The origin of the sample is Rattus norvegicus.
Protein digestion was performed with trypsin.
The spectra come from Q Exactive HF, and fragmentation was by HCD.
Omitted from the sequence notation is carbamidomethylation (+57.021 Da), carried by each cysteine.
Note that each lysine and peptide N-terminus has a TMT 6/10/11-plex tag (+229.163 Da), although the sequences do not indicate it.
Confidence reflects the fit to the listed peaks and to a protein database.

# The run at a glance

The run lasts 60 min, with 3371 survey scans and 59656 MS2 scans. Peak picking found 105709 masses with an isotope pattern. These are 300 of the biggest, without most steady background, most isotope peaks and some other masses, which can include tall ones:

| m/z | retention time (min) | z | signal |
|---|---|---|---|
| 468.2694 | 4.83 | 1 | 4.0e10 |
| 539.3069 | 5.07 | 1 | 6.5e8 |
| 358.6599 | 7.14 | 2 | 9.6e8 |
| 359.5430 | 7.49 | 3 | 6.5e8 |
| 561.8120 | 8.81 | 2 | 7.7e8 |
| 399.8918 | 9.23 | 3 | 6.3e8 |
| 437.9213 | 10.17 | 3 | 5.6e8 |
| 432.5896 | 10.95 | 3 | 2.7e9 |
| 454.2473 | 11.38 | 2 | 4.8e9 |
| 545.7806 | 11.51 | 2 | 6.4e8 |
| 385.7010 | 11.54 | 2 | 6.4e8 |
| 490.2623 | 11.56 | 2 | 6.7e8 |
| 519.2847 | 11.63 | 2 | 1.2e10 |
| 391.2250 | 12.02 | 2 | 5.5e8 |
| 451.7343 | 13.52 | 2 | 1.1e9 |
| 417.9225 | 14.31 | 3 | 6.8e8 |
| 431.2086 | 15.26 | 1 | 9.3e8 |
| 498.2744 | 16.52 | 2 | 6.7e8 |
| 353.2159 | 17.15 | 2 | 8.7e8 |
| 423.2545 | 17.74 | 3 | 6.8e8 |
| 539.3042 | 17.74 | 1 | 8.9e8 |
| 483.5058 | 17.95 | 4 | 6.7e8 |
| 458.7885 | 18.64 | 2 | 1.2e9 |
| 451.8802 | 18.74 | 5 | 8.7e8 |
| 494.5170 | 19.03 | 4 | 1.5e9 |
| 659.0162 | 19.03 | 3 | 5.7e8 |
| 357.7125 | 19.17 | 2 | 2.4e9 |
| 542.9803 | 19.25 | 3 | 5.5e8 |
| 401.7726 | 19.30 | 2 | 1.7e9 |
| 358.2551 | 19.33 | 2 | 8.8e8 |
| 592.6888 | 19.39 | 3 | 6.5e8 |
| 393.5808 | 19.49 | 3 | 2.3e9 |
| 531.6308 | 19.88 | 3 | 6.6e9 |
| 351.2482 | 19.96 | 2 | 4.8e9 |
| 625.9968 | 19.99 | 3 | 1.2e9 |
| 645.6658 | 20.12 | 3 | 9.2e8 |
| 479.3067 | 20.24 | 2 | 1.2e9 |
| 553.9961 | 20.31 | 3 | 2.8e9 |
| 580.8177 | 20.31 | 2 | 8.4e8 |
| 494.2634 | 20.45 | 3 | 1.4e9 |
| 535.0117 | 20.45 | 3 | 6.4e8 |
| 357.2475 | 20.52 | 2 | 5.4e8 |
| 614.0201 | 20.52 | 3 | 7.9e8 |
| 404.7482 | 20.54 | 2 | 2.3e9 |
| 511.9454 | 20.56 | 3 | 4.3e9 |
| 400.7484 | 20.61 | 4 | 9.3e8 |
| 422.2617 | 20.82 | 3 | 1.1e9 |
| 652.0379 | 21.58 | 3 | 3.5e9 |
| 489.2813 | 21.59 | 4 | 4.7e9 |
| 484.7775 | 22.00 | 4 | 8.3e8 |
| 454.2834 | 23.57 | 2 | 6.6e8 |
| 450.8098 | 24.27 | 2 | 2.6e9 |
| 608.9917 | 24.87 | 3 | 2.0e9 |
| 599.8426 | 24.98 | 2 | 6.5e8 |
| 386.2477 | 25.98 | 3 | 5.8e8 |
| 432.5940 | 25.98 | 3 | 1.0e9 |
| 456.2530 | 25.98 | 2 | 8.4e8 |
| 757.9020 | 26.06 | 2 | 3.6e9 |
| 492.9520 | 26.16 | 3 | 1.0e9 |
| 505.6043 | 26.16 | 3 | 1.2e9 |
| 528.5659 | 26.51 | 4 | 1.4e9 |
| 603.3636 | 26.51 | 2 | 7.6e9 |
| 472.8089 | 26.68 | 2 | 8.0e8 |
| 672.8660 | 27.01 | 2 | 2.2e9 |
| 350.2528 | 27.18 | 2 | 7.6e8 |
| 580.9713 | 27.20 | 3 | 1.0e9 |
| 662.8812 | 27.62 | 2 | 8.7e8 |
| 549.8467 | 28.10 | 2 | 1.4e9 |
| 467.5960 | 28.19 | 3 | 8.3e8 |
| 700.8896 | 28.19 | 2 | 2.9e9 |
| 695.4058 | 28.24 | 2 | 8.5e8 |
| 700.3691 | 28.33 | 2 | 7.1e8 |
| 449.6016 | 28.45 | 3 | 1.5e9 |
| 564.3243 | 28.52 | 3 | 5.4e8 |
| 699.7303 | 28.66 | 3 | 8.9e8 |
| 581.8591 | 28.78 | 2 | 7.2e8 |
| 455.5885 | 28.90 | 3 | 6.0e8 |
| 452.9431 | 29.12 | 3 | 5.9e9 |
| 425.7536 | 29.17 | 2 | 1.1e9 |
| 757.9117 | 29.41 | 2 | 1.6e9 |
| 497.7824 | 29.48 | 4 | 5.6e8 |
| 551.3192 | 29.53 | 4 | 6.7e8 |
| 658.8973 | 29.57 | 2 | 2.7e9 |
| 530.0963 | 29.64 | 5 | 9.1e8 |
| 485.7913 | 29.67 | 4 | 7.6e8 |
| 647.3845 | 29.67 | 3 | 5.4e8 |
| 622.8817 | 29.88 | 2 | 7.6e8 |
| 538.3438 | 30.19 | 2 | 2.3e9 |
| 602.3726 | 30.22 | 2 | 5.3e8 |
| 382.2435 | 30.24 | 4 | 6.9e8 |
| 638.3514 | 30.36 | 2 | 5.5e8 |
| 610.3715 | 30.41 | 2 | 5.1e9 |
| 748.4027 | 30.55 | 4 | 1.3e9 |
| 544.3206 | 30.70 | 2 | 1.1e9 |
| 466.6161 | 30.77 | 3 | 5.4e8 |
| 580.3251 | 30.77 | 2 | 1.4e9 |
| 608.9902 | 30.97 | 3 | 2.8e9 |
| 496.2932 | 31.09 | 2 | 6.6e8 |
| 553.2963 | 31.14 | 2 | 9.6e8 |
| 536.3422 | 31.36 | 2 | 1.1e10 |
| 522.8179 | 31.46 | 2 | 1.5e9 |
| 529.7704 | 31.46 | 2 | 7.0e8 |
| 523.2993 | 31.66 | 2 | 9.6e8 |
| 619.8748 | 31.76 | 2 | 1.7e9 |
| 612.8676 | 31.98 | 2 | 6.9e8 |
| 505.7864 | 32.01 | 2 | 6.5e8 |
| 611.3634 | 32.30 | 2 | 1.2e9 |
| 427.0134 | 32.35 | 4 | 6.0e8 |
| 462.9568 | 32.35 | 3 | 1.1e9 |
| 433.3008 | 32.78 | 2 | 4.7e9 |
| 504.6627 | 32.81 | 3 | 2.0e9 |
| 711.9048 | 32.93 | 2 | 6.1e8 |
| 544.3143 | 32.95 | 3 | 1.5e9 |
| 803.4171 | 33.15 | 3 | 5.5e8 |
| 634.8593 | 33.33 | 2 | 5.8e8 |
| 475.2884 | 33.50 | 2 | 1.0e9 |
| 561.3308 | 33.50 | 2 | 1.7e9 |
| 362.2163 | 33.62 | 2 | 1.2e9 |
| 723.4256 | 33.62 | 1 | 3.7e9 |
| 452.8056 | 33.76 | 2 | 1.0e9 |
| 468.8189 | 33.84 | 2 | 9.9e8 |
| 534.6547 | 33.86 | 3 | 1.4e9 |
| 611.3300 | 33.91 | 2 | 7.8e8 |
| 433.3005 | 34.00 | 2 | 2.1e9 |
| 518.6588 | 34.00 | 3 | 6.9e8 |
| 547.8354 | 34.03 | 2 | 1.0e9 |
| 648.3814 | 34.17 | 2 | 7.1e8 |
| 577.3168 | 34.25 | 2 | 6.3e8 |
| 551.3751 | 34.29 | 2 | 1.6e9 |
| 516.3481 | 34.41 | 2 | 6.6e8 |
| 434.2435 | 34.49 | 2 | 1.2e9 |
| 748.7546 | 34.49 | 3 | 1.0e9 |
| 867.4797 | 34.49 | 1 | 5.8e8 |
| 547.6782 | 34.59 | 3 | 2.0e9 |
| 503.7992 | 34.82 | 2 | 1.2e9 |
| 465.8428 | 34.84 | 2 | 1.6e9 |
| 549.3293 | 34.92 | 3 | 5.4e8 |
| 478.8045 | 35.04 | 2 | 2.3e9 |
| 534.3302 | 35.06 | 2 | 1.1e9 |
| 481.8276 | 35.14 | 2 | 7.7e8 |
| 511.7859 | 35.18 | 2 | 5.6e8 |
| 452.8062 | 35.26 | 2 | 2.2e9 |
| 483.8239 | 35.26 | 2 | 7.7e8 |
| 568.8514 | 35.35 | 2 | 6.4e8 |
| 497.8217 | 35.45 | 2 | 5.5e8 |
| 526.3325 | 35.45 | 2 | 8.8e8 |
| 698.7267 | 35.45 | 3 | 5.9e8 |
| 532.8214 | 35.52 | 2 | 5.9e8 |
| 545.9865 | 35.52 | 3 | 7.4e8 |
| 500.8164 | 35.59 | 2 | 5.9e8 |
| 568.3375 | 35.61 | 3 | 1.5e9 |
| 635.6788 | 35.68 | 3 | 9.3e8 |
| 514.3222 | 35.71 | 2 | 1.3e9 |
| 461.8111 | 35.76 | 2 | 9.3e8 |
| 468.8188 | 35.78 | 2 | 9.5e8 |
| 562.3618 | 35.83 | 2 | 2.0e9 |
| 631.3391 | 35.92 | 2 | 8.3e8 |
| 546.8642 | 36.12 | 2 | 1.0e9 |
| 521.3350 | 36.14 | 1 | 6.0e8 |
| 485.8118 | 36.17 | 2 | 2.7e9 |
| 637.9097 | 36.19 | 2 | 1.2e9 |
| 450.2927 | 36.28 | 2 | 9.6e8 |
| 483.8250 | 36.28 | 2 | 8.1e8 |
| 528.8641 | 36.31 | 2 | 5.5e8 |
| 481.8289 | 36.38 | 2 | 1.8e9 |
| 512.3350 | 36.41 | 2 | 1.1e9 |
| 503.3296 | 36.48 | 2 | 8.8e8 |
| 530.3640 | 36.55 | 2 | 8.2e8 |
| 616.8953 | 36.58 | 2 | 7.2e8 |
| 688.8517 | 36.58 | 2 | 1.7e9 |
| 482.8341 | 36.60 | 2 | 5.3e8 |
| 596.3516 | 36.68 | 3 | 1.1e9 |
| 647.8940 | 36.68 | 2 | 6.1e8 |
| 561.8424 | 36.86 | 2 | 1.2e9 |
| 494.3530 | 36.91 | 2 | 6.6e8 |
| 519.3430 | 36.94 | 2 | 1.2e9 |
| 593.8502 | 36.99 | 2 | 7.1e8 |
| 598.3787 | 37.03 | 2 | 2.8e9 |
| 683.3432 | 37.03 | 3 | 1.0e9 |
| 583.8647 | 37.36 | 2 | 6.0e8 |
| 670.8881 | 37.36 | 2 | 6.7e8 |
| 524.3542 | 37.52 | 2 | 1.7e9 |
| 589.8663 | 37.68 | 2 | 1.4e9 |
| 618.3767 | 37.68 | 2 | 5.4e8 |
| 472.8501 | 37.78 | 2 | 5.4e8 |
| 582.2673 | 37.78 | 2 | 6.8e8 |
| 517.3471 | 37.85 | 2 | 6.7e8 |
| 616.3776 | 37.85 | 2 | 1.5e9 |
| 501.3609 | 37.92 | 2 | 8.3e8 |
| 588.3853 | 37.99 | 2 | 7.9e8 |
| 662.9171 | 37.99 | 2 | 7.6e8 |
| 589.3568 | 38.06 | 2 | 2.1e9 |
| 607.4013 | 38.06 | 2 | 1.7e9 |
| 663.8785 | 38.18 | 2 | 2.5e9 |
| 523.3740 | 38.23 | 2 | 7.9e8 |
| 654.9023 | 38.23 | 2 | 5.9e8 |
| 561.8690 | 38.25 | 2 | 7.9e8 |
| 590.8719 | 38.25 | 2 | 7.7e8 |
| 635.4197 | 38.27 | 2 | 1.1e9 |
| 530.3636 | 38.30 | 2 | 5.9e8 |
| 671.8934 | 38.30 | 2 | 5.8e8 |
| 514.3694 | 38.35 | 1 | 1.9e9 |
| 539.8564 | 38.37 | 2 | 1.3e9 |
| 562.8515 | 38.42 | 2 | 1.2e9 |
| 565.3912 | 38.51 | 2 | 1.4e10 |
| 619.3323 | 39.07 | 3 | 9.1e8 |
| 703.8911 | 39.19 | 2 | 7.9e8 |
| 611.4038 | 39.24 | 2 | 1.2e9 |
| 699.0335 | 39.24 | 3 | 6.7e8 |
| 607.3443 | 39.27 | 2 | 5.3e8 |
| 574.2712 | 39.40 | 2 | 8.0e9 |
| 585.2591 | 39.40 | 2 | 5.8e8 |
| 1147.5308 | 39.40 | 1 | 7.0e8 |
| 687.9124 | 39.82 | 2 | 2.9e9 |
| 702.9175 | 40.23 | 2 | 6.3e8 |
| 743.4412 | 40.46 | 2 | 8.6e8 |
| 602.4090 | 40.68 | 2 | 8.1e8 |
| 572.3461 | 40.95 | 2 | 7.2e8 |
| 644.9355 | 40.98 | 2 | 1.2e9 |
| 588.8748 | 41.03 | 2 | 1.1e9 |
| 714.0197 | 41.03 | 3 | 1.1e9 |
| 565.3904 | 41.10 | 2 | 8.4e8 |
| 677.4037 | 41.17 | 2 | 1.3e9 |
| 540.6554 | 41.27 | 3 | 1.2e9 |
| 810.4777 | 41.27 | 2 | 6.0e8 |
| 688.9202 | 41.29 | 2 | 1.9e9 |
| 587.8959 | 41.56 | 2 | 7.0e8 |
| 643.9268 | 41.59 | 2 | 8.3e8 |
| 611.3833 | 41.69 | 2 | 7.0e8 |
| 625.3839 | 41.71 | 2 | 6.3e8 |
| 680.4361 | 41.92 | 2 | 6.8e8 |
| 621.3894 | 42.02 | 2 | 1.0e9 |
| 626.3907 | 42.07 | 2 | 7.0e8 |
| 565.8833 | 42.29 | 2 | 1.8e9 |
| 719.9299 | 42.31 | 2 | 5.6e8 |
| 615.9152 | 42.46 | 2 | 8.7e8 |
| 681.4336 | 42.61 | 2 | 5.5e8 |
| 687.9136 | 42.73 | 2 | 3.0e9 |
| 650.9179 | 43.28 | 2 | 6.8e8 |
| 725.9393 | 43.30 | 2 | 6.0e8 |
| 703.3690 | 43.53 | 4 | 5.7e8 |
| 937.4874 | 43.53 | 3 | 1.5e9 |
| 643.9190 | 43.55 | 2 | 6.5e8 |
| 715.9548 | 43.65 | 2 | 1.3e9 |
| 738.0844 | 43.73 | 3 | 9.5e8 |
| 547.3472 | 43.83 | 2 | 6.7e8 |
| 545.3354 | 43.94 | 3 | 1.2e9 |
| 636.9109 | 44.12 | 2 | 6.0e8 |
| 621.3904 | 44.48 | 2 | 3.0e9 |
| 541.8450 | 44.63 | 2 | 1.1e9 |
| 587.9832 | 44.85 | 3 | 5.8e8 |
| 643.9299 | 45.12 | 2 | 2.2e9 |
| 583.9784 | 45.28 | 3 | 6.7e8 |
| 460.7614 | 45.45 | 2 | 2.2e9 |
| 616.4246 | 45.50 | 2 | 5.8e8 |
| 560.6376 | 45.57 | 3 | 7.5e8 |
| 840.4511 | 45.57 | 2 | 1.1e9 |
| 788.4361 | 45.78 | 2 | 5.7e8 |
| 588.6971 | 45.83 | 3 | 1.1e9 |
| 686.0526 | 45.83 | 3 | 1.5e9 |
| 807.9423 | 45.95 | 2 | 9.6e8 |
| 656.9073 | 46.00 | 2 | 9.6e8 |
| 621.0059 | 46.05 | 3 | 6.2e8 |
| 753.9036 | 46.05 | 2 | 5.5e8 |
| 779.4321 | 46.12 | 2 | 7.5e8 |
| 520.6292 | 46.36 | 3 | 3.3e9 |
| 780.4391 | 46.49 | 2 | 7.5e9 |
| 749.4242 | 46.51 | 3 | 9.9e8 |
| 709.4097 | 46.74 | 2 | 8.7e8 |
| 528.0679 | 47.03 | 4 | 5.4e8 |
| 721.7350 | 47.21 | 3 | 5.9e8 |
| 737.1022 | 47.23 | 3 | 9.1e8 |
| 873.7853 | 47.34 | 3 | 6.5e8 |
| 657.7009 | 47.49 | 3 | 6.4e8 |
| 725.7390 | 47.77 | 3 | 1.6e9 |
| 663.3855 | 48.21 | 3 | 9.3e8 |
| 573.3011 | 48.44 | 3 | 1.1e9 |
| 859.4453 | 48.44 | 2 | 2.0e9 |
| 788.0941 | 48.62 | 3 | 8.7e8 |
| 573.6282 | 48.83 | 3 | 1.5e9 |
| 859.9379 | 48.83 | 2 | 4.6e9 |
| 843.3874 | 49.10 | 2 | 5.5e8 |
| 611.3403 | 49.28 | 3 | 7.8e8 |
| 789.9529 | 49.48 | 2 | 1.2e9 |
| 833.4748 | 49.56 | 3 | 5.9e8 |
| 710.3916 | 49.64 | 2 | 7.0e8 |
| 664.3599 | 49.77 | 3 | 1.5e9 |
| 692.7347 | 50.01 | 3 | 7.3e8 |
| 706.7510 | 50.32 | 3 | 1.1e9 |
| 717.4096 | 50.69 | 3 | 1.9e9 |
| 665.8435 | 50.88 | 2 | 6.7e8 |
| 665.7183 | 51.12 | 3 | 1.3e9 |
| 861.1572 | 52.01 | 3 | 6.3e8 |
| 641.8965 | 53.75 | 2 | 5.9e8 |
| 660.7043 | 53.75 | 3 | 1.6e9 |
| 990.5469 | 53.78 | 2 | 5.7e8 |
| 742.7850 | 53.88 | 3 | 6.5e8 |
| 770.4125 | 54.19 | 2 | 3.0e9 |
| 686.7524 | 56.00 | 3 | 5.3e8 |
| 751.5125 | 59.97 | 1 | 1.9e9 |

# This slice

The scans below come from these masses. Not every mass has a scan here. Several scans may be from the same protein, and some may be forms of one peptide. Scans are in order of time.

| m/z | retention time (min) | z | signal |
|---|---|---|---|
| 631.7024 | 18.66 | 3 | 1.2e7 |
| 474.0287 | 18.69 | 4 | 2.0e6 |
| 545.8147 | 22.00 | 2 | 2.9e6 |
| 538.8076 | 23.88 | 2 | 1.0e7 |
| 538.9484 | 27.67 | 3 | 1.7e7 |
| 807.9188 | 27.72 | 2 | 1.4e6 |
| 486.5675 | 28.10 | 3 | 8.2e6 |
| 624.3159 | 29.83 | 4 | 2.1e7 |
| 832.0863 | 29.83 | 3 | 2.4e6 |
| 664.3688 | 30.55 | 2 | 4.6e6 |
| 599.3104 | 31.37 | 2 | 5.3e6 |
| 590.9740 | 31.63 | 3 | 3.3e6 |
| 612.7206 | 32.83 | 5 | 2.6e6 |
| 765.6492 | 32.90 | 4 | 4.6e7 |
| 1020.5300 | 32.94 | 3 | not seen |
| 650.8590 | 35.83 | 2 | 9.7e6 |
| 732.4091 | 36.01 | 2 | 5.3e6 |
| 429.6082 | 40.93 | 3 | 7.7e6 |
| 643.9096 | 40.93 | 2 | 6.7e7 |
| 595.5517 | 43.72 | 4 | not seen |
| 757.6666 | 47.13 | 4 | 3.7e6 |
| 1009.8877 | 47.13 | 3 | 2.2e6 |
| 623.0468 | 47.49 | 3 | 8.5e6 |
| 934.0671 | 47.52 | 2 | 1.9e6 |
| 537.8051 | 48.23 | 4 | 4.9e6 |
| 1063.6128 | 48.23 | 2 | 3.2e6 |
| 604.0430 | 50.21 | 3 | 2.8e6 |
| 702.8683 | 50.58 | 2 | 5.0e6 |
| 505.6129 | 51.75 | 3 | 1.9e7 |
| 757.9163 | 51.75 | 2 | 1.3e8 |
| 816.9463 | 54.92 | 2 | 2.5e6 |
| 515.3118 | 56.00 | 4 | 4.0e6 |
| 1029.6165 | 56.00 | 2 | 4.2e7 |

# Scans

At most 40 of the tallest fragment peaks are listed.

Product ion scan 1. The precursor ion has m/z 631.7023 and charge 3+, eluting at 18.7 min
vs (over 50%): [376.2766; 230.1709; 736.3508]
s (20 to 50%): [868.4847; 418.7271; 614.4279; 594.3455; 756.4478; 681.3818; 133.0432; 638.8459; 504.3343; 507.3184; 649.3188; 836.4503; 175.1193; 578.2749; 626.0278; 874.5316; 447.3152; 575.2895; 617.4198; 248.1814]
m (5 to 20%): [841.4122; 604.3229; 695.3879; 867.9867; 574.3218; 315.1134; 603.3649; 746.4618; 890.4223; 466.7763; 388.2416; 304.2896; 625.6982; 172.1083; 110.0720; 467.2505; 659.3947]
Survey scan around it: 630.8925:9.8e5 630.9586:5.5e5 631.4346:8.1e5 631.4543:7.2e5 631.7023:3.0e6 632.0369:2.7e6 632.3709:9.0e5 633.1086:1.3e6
Call: KSEESQEIQK, probability 99%
Fragment assignments:
230.1709  tag ion
376.2766  y1
466.7763  b4 2+
504.3343  y2
574.3218  b6 2+
617.4198  y3
625.6982  p-H2O 3+
626.0278  p-NH3 3+
638.8459  b7 2+
695.3879  b8 2+
746.4618  y4
874.5316  y5

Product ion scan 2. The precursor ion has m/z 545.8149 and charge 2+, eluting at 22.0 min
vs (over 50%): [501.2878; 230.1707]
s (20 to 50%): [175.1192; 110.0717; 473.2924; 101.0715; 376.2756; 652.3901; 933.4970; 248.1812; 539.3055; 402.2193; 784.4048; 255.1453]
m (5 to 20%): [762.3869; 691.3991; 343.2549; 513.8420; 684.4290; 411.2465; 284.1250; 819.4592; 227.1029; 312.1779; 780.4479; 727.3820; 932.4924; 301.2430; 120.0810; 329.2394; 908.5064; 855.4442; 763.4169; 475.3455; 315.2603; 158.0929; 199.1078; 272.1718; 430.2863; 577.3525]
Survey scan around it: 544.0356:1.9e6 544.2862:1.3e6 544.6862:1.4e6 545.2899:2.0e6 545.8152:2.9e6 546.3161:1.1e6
Call: VTFNQPR, probability 99%
Fragment assignments:
101.0715  immonium Q
120.0810  immonium F
158.0929  y1-NH3
175.1192  y1
230.1707  tag ion
255.1453  y2-NH3
272.1718  y2
301.2430  a1
329.2394  b1
430.2863  b2
577.3525  b3
691.3991  b4
762.3869  y6
819.4592  b5
Likely also present: DGVPEGAQLQVHR (3+, m/z 545.63): y2 312.1779, b2 402.2193, y3 411.2465, b3 501.2878, y4 539.3055, y5 652.3901, b5 727.3820, y6 780.4479, b6 784.4048, b7 855.4442, y8 908.5064

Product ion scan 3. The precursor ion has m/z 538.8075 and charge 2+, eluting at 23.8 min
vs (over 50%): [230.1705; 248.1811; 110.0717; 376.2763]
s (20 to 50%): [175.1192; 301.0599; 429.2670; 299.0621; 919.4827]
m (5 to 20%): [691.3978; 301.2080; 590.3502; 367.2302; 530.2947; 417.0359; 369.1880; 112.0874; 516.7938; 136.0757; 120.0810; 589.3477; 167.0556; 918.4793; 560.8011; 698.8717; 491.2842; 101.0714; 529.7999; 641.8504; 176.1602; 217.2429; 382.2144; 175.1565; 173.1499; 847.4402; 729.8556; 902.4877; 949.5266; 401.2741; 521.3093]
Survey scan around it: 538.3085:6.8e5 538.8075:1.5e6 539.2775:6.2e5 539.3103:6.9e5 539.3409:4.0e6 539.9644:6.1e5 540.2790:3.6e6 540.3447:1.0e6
Call: FNVTPNR, probability 95%
Fragment assignments:
112.0874  immonium R-NH3
120.0810  immonium F
175.1192  y1
230.1705  tag ion
369.1880  y3-NH3
491.2842  b2
529.7999  p-H2O 2+
530.2947  p-NH3 2+
590.3502  b3
691.3978  b4
902.4877  b6

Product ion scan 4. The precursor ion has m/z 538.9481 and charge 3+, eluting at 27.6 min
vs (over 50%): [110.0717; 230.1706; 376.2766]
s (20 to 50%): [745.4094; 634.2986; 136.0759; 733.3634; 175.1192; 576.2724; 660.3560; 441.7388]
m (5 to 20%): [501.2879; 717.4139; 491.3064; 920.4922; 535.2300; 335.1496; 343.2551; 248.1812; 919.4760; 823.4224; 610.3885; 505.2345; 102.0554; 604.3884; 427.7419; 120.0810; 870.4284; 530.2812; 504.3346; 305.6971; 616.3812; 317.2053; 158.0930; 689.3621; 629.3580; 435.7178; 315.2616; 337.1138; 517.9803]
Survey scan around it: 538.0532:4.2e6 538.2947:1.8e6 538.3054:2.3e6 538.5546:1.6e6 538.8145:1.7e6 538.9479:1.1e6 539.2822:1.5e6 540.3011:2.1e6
Call: SPSPFHVVAECR, probability 99%
Fragment assignments:
102.0554  immonium E
110.0717  immonium H
120.0810  immonium F
158.0930  y1-NH3
175.1192  y1
230.1706  tag ion
317.2053  b1
335.1496  y2
435.7178  y7 2+
441.7388  b6 2+
501.2879  b3
535.2300  y4
634.2986  y5
717.4139  a5
733.3634  y6
745.4094  b5
870.4284  y7

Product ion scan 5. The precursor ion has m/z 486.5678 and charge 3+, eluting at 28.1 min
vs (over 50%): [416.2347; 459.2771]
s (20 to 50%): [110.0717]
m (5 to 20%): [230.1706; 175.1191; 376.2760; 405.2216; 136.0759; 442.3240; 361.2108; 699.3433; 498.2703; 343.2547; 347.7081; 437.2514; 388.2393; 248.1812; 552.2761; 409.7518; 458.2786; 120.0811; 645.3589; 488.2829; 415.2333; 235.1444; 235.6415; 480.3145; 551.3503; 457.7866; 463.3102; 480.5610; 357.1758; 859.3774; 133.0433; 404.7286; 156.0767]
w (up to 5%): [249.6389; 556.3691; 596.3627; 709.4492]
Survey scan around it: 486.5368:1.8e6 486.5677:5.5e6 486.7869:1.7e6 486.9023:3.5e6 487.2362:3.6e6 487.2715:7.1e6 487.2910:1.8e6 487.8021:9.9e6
Call: MHTCFDVYR, probability 99%
Fragment assignments:
110.0717  immonium H
120.0811  immonium F
133.0433  immonium C(cam)
136.0759  immonium Y
175.1191  y1
230.1706  tag ion
249.6389  b2 2+
361.2108  b1
437.2514  y3
480.5610  p-H2O 3+
498.2703  b2
552.2761  y4
699.3433  y5
859.3774  y6

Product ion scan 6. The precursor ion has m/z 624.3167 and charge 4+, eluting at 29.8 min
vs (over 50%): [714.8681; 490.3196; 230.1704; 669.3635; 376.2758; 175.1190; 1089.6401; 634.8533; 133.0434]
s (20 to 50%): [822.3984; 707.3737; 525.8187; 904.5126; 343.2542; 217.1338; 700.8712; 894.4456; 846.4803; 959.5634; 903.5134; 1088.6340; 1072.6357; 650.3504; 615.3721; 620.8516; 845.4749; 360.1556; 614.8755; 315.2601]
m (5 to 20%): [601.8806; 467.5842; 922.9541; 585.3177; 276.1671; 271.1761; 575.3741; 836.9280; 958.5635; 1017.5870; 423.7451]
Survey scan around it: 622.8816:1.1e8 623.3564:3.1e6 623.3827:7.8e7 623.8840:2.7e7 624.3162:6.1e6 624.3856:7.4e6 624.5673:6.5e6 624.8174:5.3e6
Call: IHTGDRPYVCPFDGCNK, probability 99%
Fragment assignments:
133.0434  immonium C(cam)
230.1704  tag ion
315.2601  a1
343.2542  b1
360.1556  internal PFD
376.2758  y1
490.3196  y2
585.3177  b8 2+
634.8533  b9 2+
650.3504  y3
707.3737  y4
714.8681  b10 2+
822.3984  y5
836.9280  b12 2+
894.4456  b13 2+
922.9541  b14 2+

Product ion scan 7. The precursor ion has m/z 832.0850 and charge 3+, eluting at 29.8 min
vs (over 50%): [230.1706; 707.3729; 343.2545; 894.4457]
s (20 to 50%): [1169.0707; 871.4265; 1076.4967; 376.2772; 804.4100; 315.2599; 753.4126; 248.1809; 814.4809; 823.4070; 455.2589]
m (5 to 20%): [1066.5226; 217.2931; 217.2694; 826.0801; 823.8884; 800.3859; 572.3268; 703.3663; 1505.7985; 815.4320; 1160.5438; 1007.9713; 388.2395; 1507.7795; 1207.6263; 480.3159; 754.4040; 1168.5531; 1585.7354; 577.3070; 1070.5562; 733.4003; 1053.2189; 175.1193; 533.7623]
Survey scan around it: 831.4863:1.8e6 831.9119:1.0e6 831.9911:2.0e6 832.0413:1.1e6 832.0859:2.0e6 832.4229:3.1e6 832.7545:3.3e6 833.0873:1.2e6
Same neutral mass as scan 6, at another charge and at about the same time. The peaks in common include scan 6's b1, b13 2+, y1 and y4.
Call: IHTGDRPYVCPFDGCNK, probability 90%
Fragment assignments:
230.1706  tag ion
315.2599  a1
343.2545  b1
376.2772  y1
455.2589  b6 2+
480.3159  b2
533.7623  y7 2+
707.3729  y4
753.4126  b5
826.0801  p-H2O 3+
871.4265  y12 2+
894.4457  b13 2+
1007.9713  y15 2+
1066.5226  y7
1076.4967  y16 2+
1507.7795  b11-H2O
1585.7354  y11

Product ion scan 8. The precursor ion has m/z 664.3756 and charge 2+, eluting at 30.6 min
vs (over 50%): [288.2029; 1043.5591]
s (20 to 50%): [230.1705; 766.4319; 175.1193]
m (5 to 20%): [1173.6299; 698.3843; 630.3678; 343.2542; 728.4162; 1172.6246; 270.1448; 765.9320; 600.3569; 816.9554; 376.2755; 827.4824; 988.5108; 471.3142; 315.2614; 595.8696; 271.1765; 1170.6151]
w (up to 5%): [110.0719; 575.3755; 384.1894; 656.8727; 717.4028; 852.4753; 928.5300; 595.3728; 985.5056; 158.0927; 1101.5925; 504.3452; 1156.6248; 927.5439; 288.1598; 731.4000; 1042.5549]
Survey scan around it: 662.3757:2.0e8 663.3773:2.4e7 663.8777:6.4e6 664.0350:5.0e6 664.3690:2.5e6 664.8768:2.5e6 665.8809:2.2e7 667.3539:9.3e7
Call: LTADSPIPER, probability 99%
Fragment assignments:
158.0927  y1-NH3
175.1193  y1
230.1705  tag ion
315.2614  a1
343.2542  b1
384.1894  y3-NH3
630.3678  b4
698.3843  y6
717.4028  b5
927.5439  b7
985.5056  y9

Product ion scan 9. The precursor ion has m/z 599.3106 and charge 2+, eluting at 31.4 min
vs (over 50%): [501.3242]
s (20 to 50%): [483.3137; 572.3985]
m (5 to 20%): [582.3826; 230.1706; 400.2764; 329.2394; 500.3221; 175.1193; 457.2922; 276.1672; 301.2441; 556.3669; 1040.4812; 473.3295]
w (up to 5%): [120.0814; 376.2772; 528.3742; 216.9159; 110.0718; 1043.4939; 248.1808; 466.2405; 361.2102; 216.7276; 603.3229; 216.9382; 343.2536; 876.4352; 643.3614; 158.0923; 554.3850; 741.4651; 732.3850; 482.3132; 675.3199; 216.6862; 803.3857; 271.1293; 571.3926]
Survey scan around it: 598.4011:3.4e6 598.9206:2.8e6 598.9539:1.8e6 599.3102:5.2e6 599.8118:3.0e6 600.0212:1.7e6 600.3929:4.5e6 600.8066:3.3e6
Call: MLEEGSFR, probability 90%
Fragment assignments:
120.0814  immonium F
158.0923  y1-NH3
175.1193  y1
230.1706  tag ion
361.2102  b1
466.2405  y4
732.3850  b4
876.4352  b6

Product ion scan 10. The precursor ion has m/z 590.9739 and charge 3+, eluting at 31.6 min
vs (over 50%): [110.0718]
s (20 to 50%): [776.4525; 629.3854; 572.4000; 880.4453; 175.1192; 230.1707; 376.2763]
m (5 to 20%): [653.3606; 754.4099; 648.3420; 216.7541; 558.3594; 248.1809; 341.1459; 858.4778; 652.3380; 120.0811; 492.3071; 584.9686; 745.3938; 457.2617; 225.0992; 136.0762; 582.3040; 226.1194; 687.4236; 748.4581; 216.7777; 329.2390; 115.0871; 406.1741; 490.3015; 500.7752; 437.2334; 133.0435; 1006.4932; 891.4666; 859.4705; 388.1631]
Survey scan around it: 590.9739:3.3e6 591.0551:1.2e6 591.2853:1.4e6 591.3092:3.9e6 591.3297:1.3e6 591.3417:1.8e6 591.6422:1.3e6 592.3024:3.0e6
Call: VYCIDHTYTTIR, probability 99%
Fragment assignments:
110.0718  immonium H
133.0435  immonium C(cam)
136.0762  immonium Y
175.1192  y1
230.1707  tag ion
329.2390  b1
437.2334  y7-H2O 2+
490.3015  y4
492.3071  b2
584.9686  p-H2O 3+
652.3380  b3
653.3606  y5
754.4099  y6
880.4453  b5
891.4666  y7
1006.4932  y8
Likely also present: TTSEPLPQDPVK (3+, m/z 590.67): y1 376.2763, y3 572.4000, b4 648.3420, y4 687.4236, b5 745.3938, b6 858.4778

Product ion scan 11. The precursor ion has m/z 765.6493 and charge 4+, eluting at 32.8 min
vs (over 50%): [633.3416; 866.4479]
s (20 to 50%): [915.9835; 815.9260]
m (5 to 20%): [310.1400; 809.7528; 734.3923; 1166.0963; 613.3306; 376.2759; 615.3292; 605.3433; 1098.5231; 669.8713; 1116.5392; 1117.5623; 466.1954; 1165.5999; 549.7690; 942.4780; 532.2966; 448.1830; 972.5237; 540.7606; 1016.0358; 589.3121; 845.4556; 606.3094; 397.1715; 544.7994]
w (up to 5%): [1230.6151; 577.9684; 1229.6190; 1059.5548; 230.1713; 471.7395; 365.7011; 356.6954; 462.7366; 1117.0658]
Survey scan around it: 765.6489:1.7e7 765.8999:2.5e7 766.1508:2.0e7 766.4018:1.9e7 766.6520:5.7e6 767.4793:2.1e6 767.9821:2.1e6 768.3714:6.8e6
Call: STGGTPPDSSLVTYELHSRPEQDK, probability 99%
Fragment assignments:
230.1713  tag ion
310.1400  internal PPD
365.7011  y4-H2O 2+
376.2759  y1
397.1715  internal PPDS
532.2966  b4
544.7994  y7 2+
577.9684  y12 3+
605.3433  a5
613.3306  y8 2+
615.3292  b5-H2O
633.3416  b5
669.8713  y9 2+
734.3923  y10 2+
809.7528  y19 3+
815.9260  y11 2+
845.4556  y5
866.4479  y12 2+
915.9835  y13 2+
942.4780  b8
972.5237  y14 2+
1016.0358  y15 2+
1059.5548  y16 2+
1098.5231  b10-H2O
1116.5392  b10
1117.0658  y17 2+
1165.5999  y18 2+
1166.0963  y18 2+ isotope
1229.6190  b11
1230.6151  b11 isotope

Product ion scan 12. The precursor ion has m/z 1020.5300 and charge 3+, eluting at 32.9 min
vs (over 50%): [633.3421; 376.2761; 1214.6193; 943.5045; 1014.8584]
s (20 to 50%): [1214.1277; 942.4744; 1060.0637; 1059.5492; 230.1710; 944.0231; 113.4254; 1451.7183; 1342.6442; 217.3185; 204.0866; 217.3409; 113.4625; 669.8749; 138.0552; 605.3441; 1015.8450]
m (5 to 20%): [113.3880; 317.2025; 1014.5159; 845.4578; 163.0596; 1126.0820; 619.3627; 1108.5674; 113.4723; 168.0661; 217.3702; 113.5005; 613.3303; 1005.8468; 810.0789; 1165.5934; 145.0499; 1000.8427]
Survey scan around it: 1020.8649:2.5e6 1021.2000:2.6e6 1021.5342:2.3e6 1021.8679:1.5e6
The same neutral mass as scan 11, in a different charge state and at about the same time. The peaks in common include that scan's b5, b8, y1, y5, y8 2+, y9 2+, y16 2+ and y18 2+.
Call: STGGTPPDSSLVTYELHSRPEQDK, probability 90%
Fragment assignments:
230.1710  tag ion
317.2025  b1
376.2761  y1
605.3441  a5
613.3303  y8 2+
619.3627  y3
633.3421  b5
669.8749  y9 2+
845.4578  y5
942.4744  b8
1014.5159  p-H2O 3+
1014.8584  p-NH3 3+
1059.5492  y16 2+
1108.5674  y17-NH3 2+
1165.5934  y18 2+
1214.1277  y19 2+
1214.6193  y19 2+ isotope
1342.6442  b23 2+

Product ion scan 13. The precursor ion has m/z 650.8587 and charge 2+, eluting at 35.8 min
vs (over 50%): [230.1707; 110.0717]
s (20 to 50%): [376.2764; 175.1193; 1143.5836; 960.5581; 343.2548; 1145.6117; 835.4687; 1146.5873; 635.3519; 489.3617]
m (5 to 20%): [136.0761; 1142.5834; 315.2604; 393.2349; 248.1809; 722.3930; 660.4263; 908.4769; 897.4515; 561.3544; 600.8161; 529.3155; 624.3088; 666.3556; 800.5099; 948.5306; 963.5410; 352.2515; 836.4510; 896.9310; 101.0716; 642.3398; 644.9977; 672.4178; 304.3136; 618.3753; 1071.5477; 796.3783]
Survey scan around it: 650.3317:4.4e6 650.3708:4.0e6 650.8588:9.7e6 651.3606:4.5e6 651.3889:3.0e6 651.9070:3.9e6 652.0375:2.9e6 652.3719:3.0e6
Call: YLESLQYR, probability 99%
Fragment assignments:
101.0716  immonium Q
136.0761  immonium Y
175.1193  y1
230.1707  tag ion
393.2349  b1
635.3519  b3
642.3398  p-NH3 2+
666.3556  y5
722.3930  b4
835.4687  b5
908.4769  y7
963.5410  b6

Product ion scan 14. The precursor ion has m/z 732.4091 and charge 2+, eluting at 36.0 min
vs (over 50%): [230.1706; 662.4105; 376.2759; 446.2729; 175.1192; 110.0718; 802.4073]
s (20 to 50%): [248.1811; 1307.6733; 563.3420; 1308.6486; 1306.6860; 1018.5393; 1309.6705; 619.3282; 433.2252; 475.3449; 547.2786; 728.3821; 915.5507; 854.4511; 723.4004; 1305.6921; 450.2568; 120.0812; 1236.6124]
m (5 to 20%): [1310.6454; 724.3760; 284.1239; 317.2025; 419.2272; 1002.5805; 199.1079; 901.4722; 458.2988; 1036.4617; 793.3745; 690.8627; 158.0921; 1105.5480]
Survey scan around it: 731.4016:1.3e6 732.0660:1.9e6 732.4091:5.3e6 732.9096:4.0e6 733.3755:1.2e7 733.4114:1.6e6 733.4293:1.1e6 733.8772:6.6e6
Call: GYLVPSGDLSAR, probability 90%
Fragment assignments:
158.0921  y1-NH3
175.1192  y1
230.1706  tag ion
446.2729  y4
450.2568  b2
563.3420  b3
662.4105  b4
723.4004  p-H2O 2+
802.4073  y8
901.4722  y9
1018.5393  b8

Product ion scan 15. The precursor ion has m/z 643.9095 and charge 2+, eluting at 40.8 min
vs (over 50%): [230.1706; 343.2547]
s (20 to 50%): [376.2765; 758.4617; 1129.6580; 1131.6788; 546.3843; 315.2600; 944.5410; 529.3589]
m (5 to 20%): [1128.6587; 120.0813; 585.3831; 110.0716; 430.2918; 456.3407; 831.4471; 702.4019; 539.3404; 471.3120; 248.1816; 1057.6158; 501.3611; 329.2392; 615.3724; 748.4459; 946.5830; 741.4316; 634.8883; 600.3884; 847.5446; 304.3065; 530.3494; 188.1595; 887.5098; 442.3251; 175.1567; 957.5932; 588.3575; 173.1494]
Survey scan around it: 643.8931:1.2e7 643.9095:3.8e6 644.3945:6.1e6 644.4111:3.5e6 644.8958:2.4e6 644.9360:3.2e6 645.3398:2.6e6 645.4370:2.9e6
Call: LSVPDGLK, probability 98%
Fragment assignments:
230.1706  tag ion
315.2600  a1
343.2547  b1
376.2765  y1
430.2918  b2
501.3611  a3
529.3589  b3
546.3843  y3
741.4316  b5
758.4617  y5

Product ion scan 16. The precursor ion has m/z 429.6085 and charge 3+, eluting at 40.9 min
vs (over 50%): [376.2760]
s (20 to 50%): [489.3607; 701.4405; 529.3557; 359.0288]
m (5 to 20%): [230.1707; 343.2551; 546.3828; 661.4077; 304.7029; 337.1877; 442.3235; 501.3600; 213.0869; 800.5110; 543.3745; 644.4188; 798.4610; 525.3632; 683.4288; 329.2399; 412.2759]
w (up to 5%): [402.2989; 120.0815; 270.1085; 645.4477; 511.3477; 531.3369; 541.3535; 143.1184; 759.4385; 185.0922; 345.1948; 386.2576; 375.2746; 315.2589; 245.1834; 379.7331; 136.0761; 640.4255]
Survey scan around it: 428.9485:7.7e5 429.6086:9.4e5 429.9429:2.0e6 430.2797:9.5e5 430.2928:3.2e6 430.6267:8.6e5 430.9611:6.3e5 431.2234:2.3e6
The same neutral mass as scan 15, at another charge and at about the same time. The peaks in common include scan 15's b1, b3, y1 and y3.
Call: LSVPDGLK, probability 99%
Fragment assignments:
185.0922  internal PD-CO
213.0869  internal PD
230.1707  tag ion
245.1834  y2 2+
270.1085  internal PDG
315.2589  a1
343.2551  b1
376.2760  y1
379.7331  y5 2+
412.2759  b2-H2O
489.3607  y2
501.3600  a3
511.3477  b3-H2O
529.3557  b3
546.3828  y3
661.4077  y4
798.4610  b6

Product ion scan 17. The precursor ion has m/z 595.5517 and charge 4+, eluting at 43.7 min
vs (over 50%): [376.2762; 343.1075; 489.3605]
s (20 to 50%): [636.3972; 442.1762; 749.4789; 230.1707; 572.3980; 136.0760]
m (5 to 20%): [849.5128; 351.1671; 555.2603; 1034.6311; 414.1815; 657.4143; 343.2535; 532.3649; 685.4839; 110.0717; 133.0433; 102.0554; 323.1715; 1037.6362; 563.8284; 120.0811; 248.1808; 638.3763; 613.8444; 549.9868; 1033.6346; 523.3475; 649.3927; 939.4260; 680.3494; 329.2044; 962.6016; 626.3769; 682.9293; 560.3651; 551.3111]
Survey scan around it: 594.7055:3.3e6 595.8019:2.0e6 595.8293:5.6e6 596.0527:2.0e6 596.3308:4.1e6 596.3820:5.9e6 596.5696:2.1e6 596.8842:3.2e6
Call: TGYESGDYEM(+15.99)LGEGLGVK, probability 90%
Fragment assignments:
102.0554  immonium E
136.0760  immonium Y
230.1707  tag ion
376.2762  y1
532.3649  y3
551.3111  b3
680.3494  b4
939.4260  b7

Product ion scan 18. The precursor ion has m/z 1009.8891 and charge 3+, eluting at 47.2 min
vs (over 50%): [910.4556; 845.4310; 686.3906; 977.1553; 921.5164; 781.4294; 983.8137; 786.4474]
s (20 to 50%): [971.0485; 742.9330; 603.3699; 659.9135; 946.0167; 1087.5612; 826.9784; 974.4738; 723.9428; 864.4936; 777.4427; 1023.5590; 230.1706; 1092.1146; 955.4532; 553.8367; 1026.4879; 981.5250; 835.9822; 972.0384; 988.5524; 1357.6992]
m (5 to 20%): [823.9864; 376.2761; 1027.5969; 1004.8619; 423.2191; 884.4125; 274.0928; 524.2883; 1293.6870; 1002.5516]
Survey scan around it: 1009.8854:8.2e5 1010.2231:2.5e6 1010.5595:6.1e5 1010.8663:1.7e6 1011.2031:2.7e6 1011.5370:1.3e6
Call: LKPECLGDISVGNVLEPGAGAVM(+15.99)AR, probability 90%
Fragment assignments:
230.1706  tag ion
423.2191  y9 2+
686.3906  b8 2+
742.9330  b9 2+
777.4427  b10-H2O 2+
781.4294  y9-CH4SO
786.4474  b10 2+
826.9784  b11-H2O 2+
835.9822  b11 2+
845.4310  y9
864.4936  b12 2+
921.5164  b13 2+
971.0485  b14 2+
974.4738  y10
988.5524  p-CH4SO 3+
1023.5590  y11-CH4SO
1027.5969  b15 2+
1087.5612  y11
1092.1146  b16 2+
1293.6870  y14-CH4SO
1357.6992  y14

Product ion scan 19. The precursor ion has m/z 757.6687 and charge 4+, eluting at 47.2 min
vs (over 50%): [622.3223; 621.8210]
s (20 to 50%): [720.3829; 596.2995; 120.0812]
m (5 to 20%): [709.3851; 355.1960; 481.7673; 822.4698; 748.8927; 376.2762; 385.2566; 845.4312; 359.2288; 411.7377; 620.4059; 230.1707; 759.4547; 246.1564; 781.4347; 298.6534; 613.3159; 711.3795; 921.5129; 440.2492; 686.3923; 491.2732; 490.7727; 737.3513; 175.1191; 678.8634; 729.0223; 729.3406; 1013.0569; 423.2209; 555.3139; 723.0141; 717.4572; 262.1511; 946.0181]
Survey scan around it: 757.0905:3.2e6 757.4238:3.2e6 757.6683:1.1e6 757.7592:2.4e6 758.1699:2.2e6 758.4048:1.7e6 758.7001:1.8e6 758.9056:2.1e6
Same neutral mass as scan 18, at another charge and at about the same time. The peaks in common include that scan's b8 2+, b13 2+, y9 and y9 2+.
Call: LKPECLGDISVGNVLEPGAGAVM(+15.99)AR, probability 60%; else anything else, probability 40%
Fragment assignments:
175.1191  y1
230.1707  tag ion
246.1564  y2
423.2209  y9 2+
686.3923  b8 2+
781.4347  y9-CH4SO
845.4312  y9
921.5129  b13 2+

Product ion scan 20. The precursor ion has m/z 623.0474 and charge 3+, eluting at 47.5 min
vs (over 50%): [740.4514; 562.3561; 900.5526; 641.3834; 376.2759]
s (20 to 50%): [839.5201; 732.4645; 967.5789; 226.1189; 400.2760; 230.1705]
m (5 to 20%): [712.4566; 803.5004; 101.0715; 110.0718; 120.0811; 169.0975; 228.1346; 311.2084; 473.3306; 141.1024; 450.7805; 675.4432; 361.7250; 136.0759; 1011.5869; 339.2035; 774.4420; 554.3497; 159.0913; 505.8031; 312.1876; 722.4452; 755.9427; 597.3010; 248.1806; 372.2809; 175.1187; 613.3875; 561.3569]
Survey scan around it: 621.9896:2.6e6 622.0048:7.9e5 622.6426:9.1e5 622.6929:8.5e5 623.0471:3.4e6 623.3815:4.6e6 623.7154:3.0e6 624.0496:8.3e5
Call: GLPGSVVQPAGIWK, probability 99%
Fragment assignments:
101.0715  immonium Q
141.1024  internal PA-CO
159.0913  immonium W
169.0975  internal PA
226.1189  internal QP
228.1346  internal VQ
230.1705  tag ion
339.2035  internal PAGI
372.2809  a2
376.2759  y1
400.2760  b2
450.7805  y6 2+
554.3497  b4
562.3561  y2
613.3875  a5
641.3834  b5
675.4432  y3
712.4566  a6
722.4452  b6-H2O
732.4645  y4
740.4514  b6
803.5004  y5
839.5201  b7
900.5526  y6
967.5789  b8
1011.5869  y7-NH3

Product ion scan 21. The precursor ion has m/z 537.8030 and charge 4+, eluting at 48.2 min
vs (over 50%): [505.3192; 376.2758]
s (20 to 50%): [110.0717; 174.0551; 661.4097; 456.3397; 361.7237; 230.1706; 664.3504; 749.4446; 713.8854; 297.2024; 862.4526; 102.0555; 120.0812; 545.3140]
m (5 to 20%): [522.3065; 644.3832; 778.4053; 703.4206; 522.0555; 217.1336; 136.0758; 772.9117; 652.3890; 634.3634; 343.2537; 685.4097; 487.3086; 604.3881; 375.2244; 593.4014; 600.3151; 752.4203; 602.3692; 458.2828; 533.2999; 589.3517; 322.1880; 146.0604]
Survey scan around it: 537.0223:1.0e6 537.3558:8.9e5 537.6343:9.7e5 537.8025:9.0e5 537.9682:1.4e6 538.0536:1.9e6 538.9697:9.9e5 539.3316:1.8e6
Call: LLHEVQELTTEVEK, carrying a sodium ion in place of a proton (+21.982 Da) at an undetermined site, probability 90%
Fragment assignments:
102.0555  immonium E
110.0717  immonium H
230.1706  tag ion
297.2024  b3 2+
343.2537  b1
361.7237  b4 2+
376.2758  y1
456.3397  b2
487.3086  y2-H2O
505.3192  y2
533.2999  p-H2O 4+
593.4014  b3
600.3151  y8 2+
604.3881  y3
664.3504  y9 2+
713.8854  y10 2+
772.9117  b11 2+
778.4053  y11 2+

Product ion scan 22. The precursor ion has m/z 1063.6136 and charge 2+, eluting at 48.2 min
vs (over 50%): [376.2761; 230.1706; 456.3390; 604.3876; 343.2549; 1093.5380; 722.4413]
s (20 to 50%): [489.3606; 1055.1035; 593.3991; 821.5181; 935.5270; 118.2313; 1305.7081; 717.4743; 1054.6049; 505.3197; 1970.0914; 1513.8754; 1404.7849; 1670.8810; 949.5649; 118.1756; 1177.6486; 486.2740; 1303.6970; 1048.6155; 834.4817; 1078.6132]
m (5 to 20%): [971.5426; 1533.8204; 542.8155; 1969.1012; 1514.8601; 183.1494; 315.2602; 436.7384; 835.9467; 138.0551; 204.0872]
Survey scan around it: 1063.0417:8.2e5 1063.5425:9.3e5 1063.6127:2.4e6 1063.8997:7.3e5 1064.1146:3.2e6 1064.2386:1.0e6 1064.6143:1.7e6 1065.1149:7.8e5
Relative to scan 21, the neutral mass is about 21.97 Da lighter. The peaks in common include that scan's b1, b2, b3, y1, y2 and y3.
Call: LLHEVQELTTEVEK, probability 99%
Fragment assignments:
230.1706  tag ion
315.2602  a1
343.2549  b1
376.2761  y1
456.3390  b2
505.3197  y2
593.3991  b3
604.3876  y3
722.4413  b4
821.5181  b5
834.4817  y5
835.9467  y12 2+
935.5270  y6
949.5649  b6
1048.6155  y7
1054.6049  p-H2O 2+
1055.1035  p-NH3 2+
1078.6132  b7
1177.6486  y8
1305.7081  y9
1404.7849  y10
1533.8204  y11
1670.8810  y12

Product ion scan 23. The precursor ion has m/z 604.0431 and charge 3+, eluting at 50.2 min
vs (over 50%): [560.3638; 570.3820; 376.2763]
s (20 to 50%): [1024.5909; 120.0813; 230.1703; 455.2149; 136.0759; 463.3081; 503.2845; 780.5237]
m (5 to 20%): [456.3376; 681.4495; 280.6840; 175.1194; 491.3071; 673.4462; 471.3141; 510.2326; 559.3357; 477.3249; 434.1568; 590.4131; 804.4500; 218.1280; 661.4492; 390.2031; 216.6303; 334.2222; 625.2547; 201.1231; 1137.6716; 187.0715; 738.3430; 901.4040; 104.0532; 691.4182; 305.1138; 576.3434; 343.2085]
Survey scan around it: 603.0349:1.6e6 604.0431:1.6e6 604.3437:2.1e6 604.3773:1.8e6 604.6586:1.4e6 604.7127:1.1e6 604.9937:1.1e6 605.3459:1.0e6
Call: IQVPIEDILPSK, probability 99%
Fragment assignments:
230.1703  tag ion
280.6840  y3 2+
376.2763  y1
455.2149  internal PIED
463.3081  y2
471.3141  b2
560.3638  y3
570.3820  b3
673.4462  y4
780.5237  b5
1024.5909  b7
1137.6716  b8
Likely also present: LLPQVMYLDGYDR (3+, m/z 604.66): y1 175.1194, b2 456.3376, y4 510.2326, y5 625.2547, b4 681.4495, y6 738.3430, y7 901.4040

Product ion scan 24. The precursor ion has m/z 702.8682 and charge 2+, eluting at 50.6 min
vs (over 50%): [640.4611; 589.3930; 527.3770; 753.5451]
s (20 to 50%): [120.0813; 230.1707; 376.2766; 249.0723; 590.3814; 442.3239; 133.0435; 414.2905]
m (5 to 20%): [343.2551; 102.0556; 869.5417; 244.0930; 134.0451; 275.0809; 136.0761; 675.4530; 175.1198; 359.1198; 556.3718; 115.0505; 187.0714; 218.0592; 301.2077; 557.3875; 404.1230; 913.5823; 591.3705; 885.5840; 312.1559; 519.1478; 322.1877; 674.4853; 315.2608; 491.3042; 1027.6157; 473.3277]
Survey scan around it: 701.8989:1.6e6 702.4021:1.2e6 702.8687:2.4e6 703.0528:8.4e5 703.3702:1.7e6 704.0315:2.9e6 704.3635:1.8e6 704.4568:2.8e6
Call: ALLLLCGGEDD, probability 99%
Fragment assignments:
102.0556  immonium E
133.0435  immonium C(cam)
134.0451  y1
230.1707  tag ion
244.0930  internal GGE
249.0723  y2
275.0809  internal CGG
301.2077  b1
359.1198  internal GGED
404.1230  internal CGGE
414.2905  b2
527.3770  b3
640.4611  b4
753.5451  b5
885.5840  a6
913.5823  b6
1027.6157  b8

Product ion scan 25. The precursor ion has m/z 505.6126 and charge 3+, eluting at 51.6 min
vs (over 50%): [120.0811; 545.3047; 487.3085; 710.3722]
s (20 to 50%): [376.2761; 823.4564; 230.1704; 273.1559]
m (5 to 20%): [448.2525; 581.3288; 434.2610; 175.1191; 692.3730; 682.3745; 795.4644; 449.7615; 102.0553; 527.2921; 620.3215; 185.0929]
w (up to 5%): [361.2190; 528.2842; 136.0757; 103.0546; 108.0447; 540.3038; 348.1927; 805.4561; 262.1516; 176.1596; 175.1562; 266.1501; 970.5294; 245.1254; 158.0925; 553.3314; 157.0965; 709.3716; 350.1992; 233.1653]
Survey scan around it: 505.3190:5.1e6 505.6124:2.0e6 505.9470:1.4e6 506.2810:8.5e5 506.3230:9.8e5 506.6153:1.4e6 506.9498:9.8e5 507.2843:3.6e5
Call: GFFELFPSVSR, probability 99%
Fragment assignments:
102.0553  immonium E
120.0811  immonium F
157.0965  internal PS-CO
158.0925  y1-NH3
175.1191  y1
185.0929  internal PS
230.1704  tag ion
245.1254  y2-NH3
262.1516  y2
273.1559  y5 2+
361.2190  y3
434.2610  b2
448.2525  y4
527.2921  y5-H2O
545.3047  y5
553.3314  a3
581.3288  b3
682.3745  a4
692.3730  y6
710.3722  b4
795.4644  a5
805.4561  y7
823.4564  b5
970.5294  b6

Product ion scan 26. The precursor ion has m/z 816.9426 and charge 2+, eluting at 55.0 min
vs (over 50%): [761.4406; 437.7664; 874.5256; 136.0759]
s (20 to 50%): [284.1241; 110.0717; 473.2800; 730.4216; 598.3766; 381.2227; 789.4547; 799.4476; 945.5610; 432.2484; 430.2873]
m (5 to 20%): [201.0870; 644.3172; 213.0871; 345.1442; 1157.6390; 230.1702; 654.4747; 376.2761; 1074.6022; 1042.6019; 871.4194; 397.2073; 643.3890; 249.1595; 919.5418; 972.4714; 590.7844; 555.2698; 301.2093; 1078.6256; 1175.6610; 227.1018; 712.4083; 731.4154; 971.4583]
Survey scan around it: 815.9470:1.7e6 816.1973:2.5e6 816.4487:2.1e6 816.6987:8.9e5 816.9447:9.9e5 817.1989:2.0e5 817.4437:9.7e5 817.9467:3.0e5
Call: SIPAYLAETLYY, probability 99%
Fragment assignments:
136.0759  immonium Y
230.1702  tag ion
345.1442  y2
430.2873  b2
598.3766  b4
761.4406  b5
874.5256  b6
945.5610  b7
1074.6022  b8
1157.6390  b9-H2O
1175.6610  b9

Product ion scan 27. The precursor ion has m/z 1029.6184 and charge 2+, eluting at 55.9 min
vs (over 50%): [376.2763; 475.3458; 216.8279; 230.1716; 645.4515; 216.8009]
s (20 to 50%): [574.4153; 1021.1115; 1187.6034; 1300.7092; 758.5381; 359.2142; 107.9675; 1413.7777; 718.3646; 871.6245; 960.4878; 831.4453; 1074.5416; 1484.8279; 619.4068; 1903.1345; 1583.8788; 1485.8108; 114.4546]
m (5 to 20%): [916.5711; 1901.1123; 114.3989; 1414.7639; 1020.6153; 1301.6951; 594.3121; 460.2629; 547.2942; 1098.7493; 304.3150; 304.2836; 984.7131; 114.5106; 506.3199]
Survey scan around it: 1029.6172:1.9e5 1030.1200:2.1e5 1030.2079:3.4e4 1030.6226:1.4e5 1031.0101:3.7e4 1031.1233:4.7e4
Call: ETSGNLENLLLAVVK, probability 99%
Fragment assignments:
230.1716  tag ion
359.2142  b1
376.2763  y1
460.2629  b2
475.3458  y2
547.2942  b3
574.4153  y3
645.4515  y4
718.3646  b5
758.5381  y5
831.4453  b6
871.6245  y6
960.4878  b7
984.7131  y7
1020.6153  p-H2O 2+
1021.1115  p-NH3 2+
1074.5416  b8
1098.7493  y8
1187.6034  b9
1300.7092  b10
1413.7777  b11
1484.8279  b12
1583.8788  b13

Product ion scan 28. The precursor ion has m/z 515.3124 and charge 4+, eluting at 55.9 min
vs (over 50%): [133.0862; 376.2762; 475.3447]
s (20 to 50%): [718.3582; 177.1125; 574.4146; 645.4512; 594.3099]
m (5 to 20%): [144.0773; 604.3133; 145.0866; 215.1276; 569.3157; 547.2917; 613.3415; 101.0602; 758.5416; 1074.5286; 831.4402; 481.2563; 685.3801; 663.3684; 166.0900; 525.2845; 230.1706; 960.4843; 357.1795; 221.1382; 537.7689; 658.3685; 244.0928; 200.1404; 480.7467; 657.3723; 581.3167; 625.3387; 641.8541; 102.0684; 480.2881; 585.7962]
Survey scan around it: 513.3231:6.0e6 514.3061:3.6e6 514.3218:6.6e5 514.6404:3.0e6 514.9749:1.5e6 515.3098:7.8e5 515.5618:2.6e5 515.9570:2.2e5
The same neutral mass as scan 27, in a different charge state and at about the same time. The peaks in common include scan 27's b6, b7, b8, y1, y2, y3, y4 and y5.
Call: ETSGNLENLLLAVVK, probability 99%
Fragment assignments:
230.1706  tag ion
244.0928  internal EN
357.1795  internal NLE
376.2762  y1
475.3447  y2
547.2917  b3
574.4146  y3
604.3133  b4
645.4512  y4
718.3582  b5
758.5416  y5
831.4402  b6
960.4843  b7
1074.5286  b8

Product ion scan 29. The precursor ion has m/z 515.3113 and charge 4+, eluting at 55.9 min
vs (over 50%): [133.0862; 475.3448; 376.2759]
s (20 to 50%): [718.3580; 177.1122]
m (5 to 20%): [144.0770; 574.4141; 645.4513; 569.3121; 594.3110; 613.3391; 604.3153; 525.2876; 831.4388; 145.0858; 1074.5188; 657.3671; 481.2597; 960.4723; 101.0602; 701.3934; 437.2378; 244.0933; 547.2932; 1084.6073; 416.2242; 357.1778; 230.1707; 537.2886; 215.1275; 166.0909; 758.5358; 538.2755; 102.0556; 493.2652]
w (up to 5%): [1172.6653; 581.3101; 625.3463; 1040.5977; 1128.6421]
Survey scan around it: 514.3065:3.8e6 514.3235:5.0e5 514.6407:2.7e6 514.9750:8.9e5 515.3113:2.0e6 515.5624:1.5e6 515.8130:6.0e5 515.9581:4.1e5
The same precursor as scan 28 and at about the same time. Shared peaks include that scan's b5, b6, b8, y1, y2, y3, y4 and y5.
Call: ETSGNLENLLLAVVK, probability 99%
Fragment assignments:
102.0556  immonium E
230.1707  tag ion
244.0933  internal EN
357.1778  internal NLE
376.2759  y1
475.3448  y2
547.2932  b3
574.4141  y3
604.3153  b4
645.4513  y4
718.3580  b5
758.5358  y5
831.4388  b6
1074.5188  b8

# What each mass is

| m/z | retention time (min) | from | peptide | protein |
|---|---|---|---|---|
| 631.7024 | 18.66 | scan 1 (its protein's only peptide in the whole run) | KSEESQEIQK | Rock2 (rests on one peptide) |
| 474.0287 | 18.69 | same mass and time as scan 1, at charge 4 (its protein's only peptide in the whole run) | KSEESQEIQK | Rock2 (rests on one peptide) |
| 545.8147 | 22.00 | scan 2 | VTFNQPR | Latent-transforming growth factor beta-binding protein 4 (A6J9C1) |
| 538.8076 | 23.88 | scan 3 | FNVTPNR | Ncoa7 |
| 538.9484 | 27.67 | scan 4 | SPSPFHVVAECR | Dnpep |
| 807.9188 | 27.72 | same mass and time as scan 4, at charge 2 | SPSPFHVVAECR | Dnpep |
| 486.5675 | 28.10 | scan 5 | MHTCFDVYR | Ext2 |
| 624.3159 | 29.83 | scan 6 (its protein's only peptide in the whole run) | IHTGDRPYVCPFDGCNK | Yy1 (rests on one peptide) |
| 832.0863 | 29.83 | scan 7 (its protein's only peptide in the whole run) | IHTGDRPYVCPFDGCNK | Yy1 (rests on one peptide) |
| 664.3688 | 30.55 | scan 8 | LTADSPIPER | Ext2 |
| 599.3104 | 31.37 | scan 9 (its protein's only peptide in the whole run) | MLEEGSFR | Derl3 (rests on one peptide) |
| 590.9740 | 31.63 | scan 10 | VYCIDHTYTTIR | Rapgef4 |
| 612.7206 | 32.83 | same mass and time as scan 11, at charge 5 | STGGTPPDSSLVTYELHSRPEQDK | Dctn2 |
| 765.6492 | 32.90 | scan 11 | STGGTPPDSSLVTYELHSRPEQDK | Dctn2 |
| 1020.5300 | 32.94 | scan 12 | STGGTPPDSSLVTYELHSRPEQDK | Dctn2 |
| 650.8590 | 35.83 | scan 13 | YLESLQYR | Trim35 |
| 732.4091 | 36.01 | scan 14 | GYLVPSGDLSAR | Latent-transforming growth factor beta-binding protein 4 (A6J9C1) |
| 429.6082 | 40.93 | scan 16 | LSVPDGLK | Slc4a1 |
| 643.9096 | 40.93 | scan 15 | LSVPDGLK | Slc4a1 |
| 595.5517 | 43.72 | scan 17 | TGYESGDYEM(+15.99)LGEGLGVK | Dctn2 |
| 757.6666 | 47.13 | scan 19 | LKPECLGDISVGNVLEPGAGAVM(+15.99)AR (uncertain) | Acaa1a, if the peptide is right |
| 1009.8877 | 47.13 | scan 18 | LKPECLGDISVGNVLEPGAGAVM(+15.99)AR | Acaa1a |
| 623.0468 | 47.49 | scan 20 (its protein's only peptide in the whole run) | GLPGSVVQPAGIWK | Alg3 (rests on one peptide) |
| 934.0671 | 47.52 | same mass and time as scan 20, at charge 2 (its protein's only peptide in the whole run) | GLPGSVVQPAGIWK | Alg3 (rests on one peptide) |
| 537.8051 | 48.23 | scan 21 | LLHEVQELTTEVEK plus a sodium ion in place of a proton (+21.982 Da), site not determined | Dctn2 |
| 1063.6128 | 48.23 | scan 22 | LLHEVQELTTEVEK | Dctn2 |
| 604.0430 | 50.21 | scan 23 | IQVPIEDILPSK | Ncoa7 |
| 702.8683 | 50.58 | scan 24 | ALLLLCGGEDD | Anxa5 |
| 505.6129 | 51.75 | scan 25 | GFFELFPSVSR | Dnpep |
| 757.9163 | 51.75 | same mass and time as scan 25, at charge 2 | GFFELFPSVSR | Dnpep |
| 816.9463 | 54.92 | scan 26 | SIPAYLAETLYY | Anxa5 |
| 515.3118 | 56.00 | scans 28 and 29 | ETSGNLENLLLAVVK | Anxa5 |
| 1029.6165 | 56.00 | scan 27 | ETSGNLENLLLAVVK | Anxa5 |

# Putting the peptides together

- Scans 2 and 14: 2 peptides of Latent-transforming growth factor beta-binding protein 4 (rCG_53736, A6J9C1). These scans cover residues 865-871 and 1537-1548 of its 1937 residues.
- Scans 3 and 23: 2 peptides of Nuclear receptor coactivator 7 (Ncoa7, F1LWN1). These scans cover residues 132-138 and 638-649 of its 968 residues.
- Scans 4 and 25: 2 peptides of Aspartyl aminopeptidase (Dnpep, A6JW17). These scans cover residues 33-44 and 465-475 of its 480 residues.
- Scans 5 and 8: 2 peptides of Exostosin glycosyltransferase 2 (Ext2, A0A0G2KAH7). These scans cover residues 144-153 and 160-168 of its 791 residues.
- Scans 11, 12, 17, 21 and 22: 3 peptides of Dynactin subunit 2 (Dctn2, Q6AYH5). These scans cover residues 79-96, 106-119 and 195-218 of its 402 residues.
- Scans 24, 26, 27, 28 and 29: 3 peptides of Annexin A5 (Anxa5, P14668). These scans cover residues 226-240, 244-255 and 309-319 of its 319 residues.